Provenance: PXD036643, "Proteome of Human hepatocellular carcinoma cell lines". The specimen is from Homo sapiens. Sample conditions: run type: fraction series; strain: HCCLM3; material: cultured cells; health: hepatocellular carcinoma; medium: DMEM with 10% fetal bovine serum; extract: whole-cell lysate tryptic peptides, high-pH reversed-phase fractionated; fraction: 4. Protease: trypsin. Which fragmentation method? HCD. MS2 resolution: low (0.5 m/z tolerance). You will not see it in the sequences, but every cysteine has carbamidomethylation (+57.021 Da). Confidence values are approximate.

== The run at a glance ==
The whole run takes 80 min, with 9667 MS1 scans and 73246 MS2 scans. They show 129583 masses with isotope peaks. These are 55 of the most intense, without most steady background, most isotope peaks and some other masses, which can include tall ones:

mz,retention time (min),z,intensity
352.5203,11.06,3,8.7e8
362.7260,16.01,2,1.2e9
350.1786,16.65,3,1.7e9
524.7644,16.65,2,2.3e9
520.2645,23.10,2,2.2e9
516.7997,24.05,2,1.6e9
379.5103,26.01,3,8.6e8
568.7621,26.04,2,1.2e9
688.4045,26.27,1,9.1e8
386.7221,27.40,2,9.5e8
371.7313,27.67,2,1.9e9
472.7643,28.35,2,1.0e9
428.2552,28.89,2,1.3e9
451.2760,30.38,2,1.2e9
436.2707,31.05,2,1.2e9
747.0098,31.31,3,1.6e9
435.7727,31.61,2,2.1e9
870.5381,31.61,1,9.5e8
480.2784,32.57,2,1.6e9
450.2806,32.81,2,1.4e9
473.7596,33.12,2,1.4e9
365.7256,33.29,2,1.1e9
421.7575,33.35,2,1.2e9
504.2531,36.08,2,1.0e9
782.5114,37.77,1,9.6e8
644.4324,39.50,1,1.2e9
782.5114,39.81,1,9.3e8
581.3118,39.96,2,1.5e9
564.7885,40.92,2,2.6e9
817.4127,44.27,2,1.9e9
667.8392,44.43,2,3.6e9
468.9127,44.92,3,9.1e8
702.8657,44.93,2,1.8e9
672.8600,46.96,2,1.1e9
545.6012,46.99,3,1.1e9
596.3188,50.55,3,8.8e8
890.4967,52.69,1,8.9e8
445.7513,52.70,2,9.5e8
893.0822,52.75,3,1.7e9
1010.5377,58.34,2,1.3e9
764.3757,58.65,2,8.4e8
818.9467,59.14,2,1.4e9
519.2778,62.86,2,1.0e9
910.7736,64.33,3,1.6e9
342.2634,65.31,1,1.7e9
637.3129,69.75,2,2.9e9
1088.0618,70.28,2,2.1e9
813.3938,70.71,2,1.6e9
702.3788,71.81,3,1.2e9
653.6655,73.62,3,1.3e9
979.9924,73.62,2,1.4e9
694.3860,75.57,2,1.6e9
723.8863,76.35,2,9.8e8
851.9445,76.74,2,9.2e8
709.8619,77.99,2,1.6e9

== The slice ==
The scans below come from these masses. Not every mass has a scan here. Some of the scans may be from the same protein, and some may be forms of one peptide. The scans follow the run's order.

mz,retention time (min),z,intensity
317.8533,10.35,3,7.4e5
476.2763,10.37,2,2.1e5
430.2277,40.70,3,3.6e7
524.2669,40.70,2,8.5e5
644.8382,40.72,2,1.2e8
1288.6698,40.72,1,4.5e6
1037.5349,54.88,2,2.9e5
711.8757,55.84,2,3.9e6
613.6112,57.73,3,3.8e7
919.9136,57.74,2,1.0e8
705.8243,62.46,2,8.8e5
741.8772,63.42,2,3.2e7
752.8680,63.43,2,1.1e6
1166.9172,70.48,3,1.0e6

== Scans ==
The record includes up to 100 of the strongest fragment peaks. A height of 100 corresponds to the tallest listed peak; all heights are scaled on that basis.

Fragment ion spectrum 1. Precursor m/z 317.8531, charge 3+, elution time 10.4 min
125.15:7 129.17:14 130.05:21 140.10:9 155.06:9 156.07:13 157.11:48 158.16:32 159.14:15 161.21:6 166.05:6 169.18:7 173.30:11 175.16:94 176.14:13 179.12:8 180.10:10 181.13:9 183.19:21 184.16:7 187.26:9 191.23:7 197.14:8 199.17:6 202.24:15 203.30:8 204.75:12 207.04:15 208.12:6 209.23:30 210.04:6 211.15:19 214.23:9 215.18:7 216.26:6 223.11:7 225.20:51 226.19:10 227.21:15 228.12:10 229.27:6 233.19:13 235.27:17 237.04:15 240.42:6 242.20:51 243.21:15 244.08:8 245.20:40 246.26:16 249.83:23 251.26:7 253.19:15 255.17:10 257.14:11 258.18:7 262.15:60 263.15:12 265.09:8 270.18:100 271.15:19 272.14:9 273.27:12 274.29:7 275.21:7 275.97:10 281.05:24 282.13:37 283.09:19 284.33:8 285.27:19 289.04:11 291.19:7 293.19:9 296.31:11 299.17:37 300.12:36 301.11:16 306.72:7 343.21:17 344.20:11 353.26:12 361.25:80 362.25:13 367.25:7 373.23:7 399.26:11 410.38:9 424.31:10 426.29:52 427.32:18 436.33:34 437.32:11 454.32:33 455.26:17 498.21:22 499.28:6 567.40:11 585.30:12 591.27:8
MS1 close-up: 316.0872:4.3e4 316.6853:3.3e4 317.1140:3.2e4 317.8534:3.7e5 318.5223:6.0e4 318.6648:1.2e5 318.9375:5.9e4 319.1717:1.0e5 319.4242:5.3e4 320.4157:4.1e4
Match: RLPSHVSR
Confidence: high, 99%
Competing matches: none
Annotation: 129.17 [a(1)], 157.11 [y(1)-18], 175.16 [y(1)], 242.20 [a(2)], 249.83 [y(4)(2+)], 253.19 [b(2)-17], 262.15 [y(2)], 270.18 [b(2)], 293.19 [y(5)(2+)], 296.31 [b(5)(2+)], 343.21 [y(3)-18], 361.25 [y(3)], 362.25 [y(3) 13C], 367.25 [b(3)], 454.32 [b(4)], 498.21 [y(4)], 499.28 [y(4) 13C], 585.30 [y(5)], 591.27 [b(5)]

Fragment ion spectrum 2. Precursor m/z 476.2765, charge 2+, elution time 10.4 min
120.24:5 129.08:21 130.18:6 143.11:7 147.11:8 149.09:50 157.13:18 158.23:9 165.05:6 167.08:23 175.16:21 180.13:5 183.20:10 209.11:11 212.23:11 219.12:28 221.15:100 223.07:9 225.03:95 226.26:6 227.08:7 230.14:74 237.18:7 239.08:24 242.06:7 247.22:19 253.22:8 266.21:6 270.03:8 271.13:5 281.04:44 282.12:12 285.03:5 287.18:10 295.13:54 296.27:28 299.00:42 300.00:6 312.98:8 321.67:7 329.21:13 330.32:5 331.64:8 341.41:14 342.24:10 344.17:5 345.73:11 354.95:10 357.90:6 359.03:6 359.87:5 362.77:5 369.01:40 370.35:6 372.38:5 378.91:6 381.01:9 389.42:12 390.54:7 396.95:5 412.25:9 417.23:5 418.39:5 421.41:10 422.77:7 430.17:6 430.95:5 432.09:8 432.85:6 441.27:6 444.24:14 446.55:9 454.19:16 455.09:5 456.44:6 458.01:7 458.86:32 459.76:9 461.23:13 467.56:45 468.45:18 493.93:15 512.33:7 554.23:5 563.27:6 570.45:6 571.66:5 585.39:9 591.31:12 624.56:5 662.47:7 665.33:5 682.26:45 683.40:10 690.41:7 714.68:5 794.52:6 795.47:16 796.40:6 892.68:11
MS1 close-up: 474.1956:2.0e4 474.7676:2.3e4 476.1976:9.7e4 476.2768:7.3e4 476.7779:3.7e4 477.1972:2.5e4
The same neutral mass as scan 1, at another charge and at about the same time. Shared peaks include that scan's b(2), b(4), b(5), y(1) and y(5).
Match: RLPSHVSR
Confidence: high, 99%
Competing matches: none
Annotation: 129.08 [a(1)], 157.13 [y(1)-18], 175.16 [y(1)], 253.22 [b(2)-17], 270.03 [b(2)], 344.17 [y(3)-17], 389.42 [b(7)(2+) or y(7)-18(2+)], 454.19 [b(4)], 455.09 [b(4) 13C], 467.56 [parent-18(2+)], 585.39 [y(5)], 591.31 [b(5)], 665.33 [y(6)-17], 682.26 [y(6)], 683.40 [y(6) 13C], 690.41 [b(6)], 795.47 [y(7)], 796.40 [y(7) 13C]

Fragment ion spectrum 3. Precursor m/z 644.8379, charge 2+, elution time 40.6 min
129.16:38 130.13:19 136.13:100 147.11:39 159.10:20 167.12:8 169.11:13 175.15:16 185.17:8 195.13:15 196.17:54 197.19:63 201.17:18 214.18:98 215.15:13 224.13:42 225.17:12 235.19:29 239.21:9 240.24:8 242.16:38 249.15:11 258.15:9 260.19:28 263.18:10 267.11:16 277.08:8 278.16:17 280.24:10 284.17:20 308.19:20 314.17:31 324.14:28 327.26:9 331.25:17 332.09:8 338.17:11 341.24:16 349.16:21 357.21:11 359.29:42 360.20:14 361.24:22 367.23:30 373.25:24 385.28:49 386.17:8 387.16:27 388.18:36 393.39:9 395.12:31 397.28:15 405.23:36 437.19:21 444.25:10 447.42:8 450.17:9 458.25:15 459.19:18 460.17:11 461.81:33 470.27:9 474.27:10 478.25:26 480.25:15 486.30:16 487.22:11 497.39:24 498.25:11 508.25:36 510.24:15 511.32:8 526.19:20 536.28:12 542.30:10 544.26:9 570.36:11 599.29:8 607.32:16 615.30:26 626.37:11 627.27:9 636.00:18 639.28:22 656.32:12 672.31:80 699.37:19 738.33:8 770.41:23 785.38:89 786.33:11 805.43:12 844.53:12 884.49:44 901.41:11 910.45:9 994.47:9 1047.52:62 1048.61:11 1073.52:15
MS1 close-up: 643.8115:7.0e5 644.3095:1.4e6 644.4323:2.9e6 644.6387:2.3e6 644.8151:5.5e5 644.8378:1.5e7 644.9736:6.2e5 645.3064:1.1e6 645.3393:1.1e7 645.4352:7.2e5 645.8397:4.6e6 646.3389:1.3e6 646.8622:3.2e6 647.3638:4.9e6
Match: QLYVLGHEAMK
Confidence: high, 99%
Competing matches: none
Annotation: 129.16 [y(1)-18], 136.13 [Y immonium], 147.11 [y(1)], 214.18 [a(2)], 224.13 [b(2)-18], 242.16 [b(2)], 278.16 [y(2)], 308.19 [y(5)(2+)], 349.16 [y(3)], 387.16 [b(3)-18], 388.18 [b(3)-17], 393.39 [y(7)(2+)], 405.23 [b(3)], 478.25 [y(4)], 486.30 [b(4)-18], 615.30 [y(5)], 636.00 [parent-18(2+)], 656.32 [b(6)-18], 672.31 [y(6)], 785.38 [y(7)], 786.33 [y(7) 13C], 884.49 [y(8)], 994.47 [b(9)-17], 1047.52 [y(9)], 1048.61 [y(9) 13C]

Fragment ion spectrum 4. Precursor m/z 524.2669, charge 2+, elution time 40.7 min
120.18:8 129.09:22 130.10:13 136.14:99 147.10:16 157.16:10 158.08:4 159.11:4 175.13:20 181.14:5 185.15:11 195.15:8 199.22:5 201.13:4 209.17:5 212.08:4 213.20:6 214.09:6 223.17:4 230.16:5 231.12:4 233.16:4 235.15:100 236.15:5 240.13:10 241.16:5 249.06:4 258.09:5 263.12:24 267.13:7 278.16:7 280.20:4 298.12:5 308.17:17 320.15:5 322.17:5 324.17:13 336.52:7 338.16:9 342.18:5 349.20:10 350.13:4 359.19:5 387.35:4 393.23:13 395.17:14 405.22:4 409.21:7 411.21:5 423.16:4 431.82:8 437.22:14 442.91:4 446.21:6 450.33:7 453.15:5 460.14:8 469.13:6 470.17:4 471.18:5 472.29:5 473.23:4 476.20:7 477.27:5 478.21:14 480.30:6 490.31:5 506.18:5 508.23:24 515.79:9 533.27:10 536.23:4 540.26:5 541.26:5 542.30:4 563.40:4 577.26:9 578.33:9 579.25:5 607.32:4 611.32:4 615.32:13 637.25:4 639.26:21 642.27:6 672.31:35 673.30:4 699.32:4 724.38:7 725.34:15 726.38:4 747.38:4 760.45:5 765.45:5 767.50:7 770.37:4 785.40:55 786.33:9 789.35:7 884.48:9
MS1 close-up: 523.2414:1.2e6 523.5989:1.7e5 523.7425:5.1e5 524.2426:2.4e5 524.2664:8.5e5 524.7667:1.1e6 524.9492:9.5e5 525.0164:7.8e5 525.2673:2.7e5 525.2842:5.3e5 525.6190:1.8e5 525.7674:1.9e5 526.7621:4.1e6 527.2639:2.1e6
Compared with scan 3, this peptide measures about 241.14 Da lighter. The two peak together, so the shorter may have broken off the longer in the ion source. The peaks in common include that scan's y(3), y(4), y(5), y(5)(2+), y(6), y(7), y(7)(2+) and y(8).
Match: YVLGHEAMK
Confidence: high, 99%
Competing matches: none
Annotation: 129.09 [y(1)-18], 147.10 [y(1)], 235.15 [a(2)], 263.12 [b(2)], 278.16 [y(2)], 308.17 [y(5)(2+)], 349.20 [y(3)], 393.23 [y(7)(2+)], 478.21 [y(4)], 615.32 [y(5)], 672.31 [y(6)], 673.30 [y(6) 13C], 699.32 [b(6)], 770.37 [b(7)], 785.40 [y(7)], 786.33 [y(7) 13C], 884.48 [y(8)]

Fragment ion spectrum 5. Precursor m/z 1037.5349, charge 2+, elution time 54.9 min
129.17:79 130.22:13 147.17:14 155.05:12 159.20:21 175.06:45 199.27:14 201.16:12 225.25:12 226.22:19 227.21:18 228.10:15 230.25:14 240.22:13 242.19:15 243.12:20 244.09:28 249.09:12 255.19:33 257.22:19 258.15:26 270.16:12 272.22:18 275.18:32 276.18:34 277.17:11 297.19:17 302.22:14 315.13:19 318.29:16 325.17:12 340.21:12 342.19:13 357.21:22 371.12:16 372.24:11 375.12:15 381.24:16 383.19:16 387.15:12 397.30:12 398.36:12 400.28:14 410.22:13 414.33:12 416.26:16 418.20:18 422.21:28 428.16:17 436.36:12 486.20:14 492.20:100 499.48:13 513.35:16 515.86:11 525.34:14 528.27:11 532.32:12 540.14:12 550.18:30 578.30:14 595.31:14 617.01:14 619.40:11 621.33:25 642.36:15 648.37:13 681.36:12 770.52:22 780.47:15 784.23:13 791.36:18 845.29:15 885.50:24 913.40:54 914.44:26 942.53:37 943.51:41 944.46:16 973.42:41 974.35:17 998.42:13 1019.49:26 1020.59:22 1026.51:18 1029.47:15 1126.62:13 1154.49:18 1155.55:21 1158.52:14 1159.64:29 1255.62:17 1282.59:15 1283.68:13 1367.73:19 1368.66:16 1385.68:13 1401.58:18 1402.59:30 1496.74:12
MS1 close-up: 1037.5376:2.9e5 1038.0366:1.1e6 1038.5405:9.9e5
Match: RFSTEYELQQLEQFKK
Confidence: high, 99%
Competing matches: none
Annotation: 129.17 [a(1) or y(1)-18], 147.17 [y(1)], 258.15 [y(2)-17], 275.18 [y(2)], 276.18 [a(2)], 422.21 [y(3)], 492.20 [b(4)], 532.32 [y(4)-18], 550.18 [y(4)], 621.33 [b(5)], 784.23 [b(6)], 913.40 [b(7)], 914.44 [b(7) 13C], 1026.51 [b(8)], 1154.49 [b(9)], 1282.59 [b(10)], 1283.68 [b(10) 13C], 1496.74 [a(12)]

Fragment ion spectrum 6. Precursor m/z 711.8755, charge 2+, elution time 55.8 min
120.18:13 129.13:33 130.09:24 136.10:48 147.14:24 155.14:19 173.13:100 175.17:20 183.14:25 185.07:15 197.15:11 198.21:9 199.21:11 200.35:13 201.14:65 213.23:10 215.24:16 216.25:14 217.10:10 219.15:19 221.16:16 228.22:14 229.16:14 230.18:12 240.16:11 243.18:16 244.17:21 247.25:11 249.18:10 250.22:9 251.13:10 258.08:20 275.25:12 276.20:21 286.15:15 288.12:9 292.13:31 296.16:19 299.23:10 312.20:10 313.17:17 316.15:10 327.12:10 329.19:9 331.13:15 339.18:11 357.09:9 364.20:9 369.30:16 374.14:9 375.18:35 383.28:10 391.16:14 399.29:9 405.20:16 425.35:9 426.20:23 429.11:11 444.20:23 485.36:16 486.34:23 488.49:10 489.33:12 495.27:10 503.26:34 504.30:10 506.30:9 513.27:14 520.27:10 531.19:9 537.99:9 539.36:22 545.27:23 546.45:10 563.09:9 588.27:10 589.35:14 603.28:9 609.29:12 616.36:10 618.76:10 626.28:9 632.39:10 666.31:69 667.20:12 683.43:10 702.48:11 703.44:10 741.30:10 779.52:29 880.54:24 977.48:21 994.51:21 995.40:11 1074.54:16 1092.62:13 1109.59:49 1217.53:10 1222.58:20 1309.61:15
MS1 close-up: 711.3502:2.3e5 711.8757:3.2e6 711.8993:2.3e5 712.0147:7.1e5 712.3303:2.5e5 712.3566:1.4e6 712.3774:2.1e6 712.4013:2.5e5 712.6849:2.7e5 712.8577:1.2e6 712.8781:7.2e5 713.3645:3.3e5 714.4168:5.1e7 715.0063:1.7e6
Match: LSLDNTLYQVEK
Confidence: high, 99%
Competing matches: none
Annotation: 129.13 [y(1)-18], 136.10 [Y immonium], 147.14 [y(1)], 173.13 [a(2)], 183.14 [b(2)-18], 201.14 [b(2)], 276.20 [y(2)], 286.15 [a(3)], 296.16 [b(3)-18], 375.18 [y(3)], 429.11 [b(4)], 503.26 [y(4)], 504.30 [y(4) 13C], 666.31 [y(5)], 667.20 [y(5) 13C], 779.52 [y(6)], 880.54 [y(7)], 977.48 [y(8)-17], 994.51 [y(8)], 995.40 [y(8) 13C], 1109.59 [y(9)], 1222.58 [y(10)], 1309.61 [y(11)]

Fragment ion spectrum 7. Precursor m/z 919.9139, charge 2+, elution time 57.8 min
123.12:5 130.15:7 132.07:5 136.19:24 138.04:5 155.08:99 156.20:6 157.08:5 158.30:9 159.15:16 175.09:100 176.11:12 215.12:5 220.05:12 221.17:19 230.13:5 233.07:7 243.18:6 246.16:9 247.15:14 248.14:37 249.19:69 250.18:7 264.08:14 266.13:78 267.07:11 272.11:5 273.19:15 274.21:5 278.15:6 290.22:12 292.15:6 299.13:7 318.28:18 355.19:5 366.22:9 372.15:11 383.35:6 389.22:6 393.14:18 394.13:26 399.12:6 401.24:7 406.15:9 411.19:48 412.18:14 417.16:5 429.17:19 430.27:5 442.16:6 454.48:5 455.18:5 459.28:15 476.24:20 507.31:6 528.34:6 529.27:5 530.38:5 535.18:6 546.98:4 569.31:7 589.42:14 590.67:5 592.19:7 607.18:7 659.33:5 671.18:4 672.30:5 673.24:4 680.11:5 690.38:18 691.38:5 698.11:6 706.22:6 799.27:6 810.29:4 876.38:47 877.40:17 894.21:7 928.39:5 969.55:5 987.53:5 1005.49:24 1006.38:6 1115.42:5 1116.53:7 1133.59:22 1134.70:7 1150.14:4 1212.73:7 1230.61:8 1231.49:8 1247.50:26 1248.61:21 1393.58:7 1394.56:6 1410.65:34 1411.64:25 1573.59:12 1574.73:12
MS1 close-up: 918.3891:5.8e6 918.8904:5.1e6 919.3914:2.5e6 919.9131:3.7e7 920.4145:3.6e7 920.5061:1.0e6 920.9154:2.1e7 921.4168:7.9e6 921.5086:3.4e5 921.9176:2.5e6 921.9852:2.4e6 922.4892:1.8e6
Match: HQYYNQEWTLWDR
Confidence: high, 99%
Competing matches: none
Annotation: 136.19 [Y immonium], 159.15 [W immonium], 175.09 [y(1)], 248.14 [b(2)-18], 249.19 [b(2)-17], 266.13 [b(2)], 272.11 [y(2)-18], 273.19 [y(2)-17], 290.22 [y(2)], 401.24 [a(3)], 411.19 [b(3)-18], 429.17 [b(3)], 430.27 [b(3) 13C], 459.28 [y(3)-17], 476.24 [y(3)], 589.42 [y(4)], 592.19 [b(4)], 672.30 [y(5)-18], 690.38 [y(5)], 691.38 [y(5) 13C], 706.22 [b(5)], 876.38 [y(6)], 877.40 [y(6) 13C], 987.53 [y(7)-18], 1005.49 [y(7)], 1006.38 [y(7) 13C], 1116.53 [y(8)-17], 1133.59 [y(8)], 1134.70 [y(8) 13C], 1230.61 [y(9)-17], 1247.50 [y(9)], 1248.61 [y(9) 13C], 1393.58 [y(10)-17], 1394.56 [y(10)-17 13C], 1410.65 [y(10)], 1411.64 [y(10) 13C], 1573.59 [y(11)], 1574.73 [y(11) 13C]

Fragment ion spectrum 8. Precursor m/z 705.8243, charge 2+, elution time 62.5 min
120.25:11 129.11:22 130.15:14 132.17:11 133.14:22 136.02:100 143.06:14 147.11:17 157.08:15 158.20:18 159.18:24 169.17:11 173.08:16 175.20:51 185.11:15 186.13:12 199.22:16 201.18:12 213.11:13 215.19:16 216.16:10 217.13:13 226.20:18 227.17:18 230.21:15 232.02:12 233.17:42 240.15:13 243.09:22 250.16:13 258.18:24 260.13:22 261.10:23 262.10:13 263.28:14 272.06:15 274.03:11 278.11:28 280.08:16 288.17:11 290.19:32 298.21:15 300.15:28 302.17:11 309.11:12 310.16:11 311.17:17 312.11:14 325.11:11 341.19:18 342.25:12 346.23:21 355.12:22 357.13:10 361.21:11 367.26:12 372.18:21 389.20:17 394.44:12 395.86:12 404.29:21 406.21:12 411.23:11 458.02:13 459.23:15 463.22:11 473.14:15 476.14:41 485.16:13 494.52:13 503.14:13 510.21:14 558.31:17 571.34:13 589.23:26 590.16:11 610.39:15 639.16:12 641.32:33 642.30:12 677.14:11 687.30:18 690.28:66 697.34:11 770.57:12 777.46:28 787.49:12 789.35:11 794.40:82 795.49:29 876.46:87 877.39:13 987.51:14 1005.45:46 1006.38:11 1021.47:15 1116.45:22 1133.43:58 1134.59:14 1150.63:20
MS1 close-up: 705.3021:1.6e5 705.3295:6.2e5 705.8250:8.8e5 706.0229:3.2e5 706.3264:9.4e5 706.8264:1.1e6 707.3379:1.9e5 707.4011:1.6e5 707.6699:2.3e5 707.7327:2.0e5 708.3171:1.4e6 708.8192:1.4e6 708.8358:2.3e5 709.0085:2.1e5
Against scan 7, this peptide measures about 428.18 Da lighter. The peaks in common include that scan's y(1), y(2), y(3), y(4), y(5), y(6), y(7) and y(8). Moved by the same mass: scan 7's b(5) to 278.11 (b(2) here).
Match: YNQEWTLWDR
Confidence: high, 99%
Competing matches: none
Annotation: 157.08 [y(1)-18], 159.18 [W immonium], 175.20 [y(1)], 250.16 [a(2)], 260.13 [b(2)-18], 261.10 [b(2)-17], 278.11 [b(2)], 290.19 [y(2)], 389.20 [b(3)-17], 406.21 [b(3)], 476.14 [y(3)], 589.23 [y(4)], 590.16 [y(4) 13C], 690.28 [y(5)], 876.46 [y(6)], 877.39 [y(6) 13C], 1005.45 [y(7)], 1006.38 [y(7) 13C], 1133.43 [y(8)], 1134.59 [y(8) 13C]

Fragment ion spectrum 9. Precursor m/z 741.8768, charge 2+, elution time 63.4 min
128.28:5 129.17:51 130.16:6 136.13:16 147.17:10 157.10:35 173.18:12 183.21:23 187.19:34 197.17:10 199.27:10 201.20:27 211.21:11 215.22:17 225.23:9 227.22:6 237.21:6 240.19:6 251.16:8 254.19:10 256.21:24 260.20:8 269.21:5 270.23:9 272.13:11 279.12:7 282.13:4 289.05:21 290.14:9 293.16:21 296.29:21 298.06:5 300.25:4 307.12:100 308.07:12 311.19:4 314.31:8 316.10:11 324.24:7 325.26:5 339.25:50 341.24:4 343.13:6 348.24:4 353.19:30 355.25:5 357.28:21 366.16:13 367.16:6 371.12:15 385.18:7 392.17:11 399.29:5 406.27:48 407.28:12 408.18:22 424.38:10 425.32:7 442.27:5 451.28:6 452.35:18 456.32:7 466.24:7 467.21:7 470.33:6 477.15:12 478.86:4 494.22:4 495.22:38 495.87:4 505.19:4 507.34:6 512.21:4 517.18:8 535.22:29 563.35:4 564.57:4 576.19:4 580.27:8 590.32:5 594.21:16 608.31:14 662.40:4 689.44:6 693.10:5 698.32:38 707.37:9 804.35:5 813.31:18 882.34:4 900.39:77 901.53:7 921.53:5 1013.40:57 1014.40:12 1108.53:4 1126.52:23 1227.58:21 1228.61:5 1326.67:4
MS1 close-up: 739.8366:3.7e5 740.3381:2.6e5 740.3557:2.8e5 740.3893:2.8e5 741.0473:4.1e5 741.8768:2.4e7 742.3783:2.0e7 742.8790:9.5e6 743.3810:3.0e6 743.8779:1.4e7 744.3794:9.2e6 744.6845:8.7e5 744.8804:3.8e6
Match: GVVTLLSDYEVCK
Confidence: high, 99%
Competing matches: none
Annotation: 129.17 [a(2)], 136.13 [Y immonium], 147.17 [y(1)], 157.10 [b(2)], 256.21 [b(3)], 289.05 [y(2)-18], 307.12 [y(2)], 339.25 [b(4)-18], 357.28 [b(4)], 406.27 [y(3)], 442.27 [a(5)], 452.35 [b(5)-18], 470.33 [b(5)], 507.34 [y(8)(2+)], 517.18 [y(4)-18], 535.22 [y(4)], 698.32 [y(5)], 813.31 [y(6)], 882.34 [y(7)-18], 900.39 [y(7)], 901.53 [y(7) 13C], 1013.40 [y(8)], 1014.40 [y(8) 13C], 1108.53 [y(9)-18], 1126.52 [y(9)], 1227.58 [y(10)], 1228.61 [y(10) 13C], 1326.67 [y(11)]

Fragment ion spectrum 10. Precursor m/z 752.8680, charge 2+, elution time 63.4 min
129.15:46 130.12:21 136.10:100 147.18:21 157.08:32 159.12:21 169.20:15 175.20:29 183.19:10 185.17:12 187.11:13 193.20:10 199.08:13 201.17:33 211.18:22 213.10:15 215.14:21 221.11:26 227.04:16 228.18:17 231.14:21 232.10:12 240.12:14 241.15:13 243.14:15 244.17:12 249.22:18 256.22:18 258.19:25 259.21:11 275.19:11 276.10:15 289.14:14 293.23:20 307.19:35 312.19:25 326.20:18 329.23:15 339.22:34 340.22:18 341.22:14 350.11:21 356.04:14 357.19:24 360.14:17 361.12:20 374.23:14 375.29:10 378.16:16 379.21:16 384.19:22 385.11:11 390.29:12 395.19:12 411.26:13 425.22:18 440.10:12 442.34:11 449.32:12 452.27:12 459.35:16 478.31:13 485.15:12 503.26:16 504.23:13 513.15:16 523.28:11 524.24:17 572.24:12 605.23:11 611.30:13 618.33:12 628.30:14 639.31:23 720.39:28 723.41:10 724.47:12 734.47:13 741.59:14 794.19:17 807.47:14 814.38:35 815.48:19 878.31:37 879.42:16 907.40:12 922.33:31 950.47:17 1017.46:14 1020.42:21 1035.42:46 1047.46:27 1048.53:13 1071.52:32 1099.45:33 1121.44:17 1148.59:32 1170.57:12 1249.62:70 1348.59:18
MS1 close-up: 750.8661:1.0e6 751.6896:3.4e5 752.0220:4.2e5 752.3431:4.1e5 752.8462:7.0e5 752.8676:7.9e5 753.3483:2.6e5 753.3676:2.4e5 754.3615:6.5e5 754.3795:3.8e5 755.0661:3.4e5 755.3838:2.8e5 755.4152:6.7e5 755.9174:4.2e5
Compared with scan 9, this peptide measures about 21.98 Da heavier. The peaks in common include scan 9's b(2), b(3), b(4), y(1) and y(2). Shifted by that mass: scan 9's y(5) to 720.39, y(7) to 922.33, y(8) to 1035.42, y(9) to 1148.59, y(10) to 1249.62.
Match: GVVTLLSDYEVCK with a sodium ion in place of a proton (+21.982 Da) (unlocalised)
Confidence: fairly high, 90%
Competing matches: none
Annotation: 129.15 [a(2)], 136.10 [Y immonium], 147.18 [y(1)], 157.08 [b(2)], 228.18 [a(3)], 256.22 [b(3)], 289.14 [y(2)-18], 307.19 [y(2)], 329.23 [a(4)], 339.22 [b(4)-18], 357.19 [b(4)], 442.34 [a(5)], 452.27 [b(5)-18], 720.39 [y(5)], 724.47 [y(12)(2+)], 922.33 [y(7)], 1017.46 [y(8)-18], 1035.42 [y(8)], 1099.45 [b(10)], 1148.59 [y(9)], 1249.62 [y(10)], 1348.59 [y(11)]

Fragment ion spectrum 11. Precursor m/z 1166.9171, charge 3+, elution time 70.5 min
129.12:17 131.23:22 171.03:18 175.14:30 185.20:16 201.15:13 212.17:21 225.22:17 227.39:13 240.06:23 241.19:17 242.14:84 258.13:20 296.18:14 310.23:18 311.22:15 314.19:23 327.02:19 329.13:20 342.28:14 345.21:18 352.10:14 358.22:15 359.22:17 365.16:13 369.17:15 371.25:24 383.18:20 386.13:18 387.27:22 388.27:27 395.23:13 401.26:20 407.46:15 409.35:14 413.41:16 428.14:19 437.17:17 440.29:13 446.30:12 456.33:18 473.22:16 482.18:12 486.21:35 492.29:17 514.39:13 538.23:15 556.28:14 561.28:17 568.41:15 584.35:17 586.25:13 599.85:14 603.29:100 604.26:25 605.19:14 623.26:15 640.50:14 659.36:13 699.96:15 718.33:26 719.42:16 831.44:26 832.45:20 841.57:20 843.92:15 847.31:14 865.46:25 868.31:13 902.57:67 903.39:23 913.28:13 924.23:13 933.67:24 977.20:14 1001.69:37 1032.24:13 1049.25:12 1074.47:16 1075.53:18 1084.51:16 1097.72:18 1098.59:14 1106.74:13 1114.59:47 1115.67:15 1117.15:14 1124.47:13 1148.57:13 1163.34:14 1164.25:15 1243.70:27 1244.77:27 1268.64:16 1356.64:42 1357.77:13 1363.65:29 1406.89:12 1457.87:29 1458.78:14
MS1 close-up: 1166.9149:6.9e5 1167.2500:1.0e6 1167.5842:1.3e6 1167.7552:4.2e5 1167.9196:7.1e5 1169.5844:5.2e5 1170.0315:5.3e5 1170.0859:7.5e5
Match: IQEQSTSPDTSLGSTTPSSHTLELVALDSEVLR
Confidence: high, 99%
Competing matches: none
Annotation: 175.14 [y(1)], 242.14 [b(2)], 371.25 [b(3)], 387.27 [y(3)], 482.18 [b(4)-17], 586.25 [b(5)], 603.29 [y(5)], 604.26 [y(5) 13C], 659.36 [a(6)], 718.33 [y(6)], 831.44 [y(7)], 841.57 [y(15)(2+)], 902.57 [y(8)], 903.39 [y(8) 13C], 933.67 [y(17)(2+)], 1001.69 [y(9)], 1106.74 [y(21)(2+)], 1114.59 [y(10)], 1115.67 [y(10) 13C], 1163.34 [y(22)(2+)], 1243.70 [y(11)], 1356.64 [y(12)], 1357.77 [y(12) 13C], 1363.65 [y(26)(2+)], 1406.89 [y(27)(2+)], 1457.87 [y(13)], 1458.78 [y(13) 13C]

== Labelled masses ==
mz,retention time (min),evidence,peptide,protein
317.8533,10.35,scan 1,RLPSHVSR,ZNF827
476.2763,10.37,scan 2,RLPSHVSR,ZNF827
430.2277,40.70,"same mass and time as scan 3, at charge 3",QLYVLGHEAMK,UBA1
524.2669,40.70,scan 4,YVLGHEAMK,UBA1
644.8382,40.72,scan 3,QLYVLGHEAMK,UBA1
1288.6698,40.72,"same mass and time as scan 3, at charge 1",QLYVLGHEAMK,UBA1
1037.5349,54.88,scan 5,RFSTEYELQQLEQFKK,ANPEP
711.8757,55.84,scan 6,LSLDNTLYQVEK,KIF16B
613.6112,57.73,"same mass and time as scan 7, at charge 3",HQYYNQEWTLWDR,UBA1
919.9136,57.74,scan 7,HQYYNQEWTLWDR,UBA1
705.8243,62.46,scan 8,YNQEWTLWDR,UBA1
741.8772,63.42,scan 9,GVVTLLSDYEVCK,MRTO4
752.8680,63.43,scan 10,GVVTLLSDYEVCK with a sodium ion in place of a proton (+21.982 Da) (unlocalised),MRTO4
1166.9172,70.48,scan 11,IQEQSTSPDTSLGSTTPSSHTLELVALDSEVLR,ZNF827

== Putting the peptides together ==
- Scans 1, 2 and 11: 2 peptides of Zinc finger protein 827 (ZNF827, Q17R98). These scans cover residues 11-18 and 60-92 of its 1081 residues.
- Scans 3, 4, 7 and 8: 4 peptides of Ubiquitin-like modifier-activating enzyme 1 (UBA1, P22314). These scans cover residues 58-68 and 945-957 of its 1058 residues.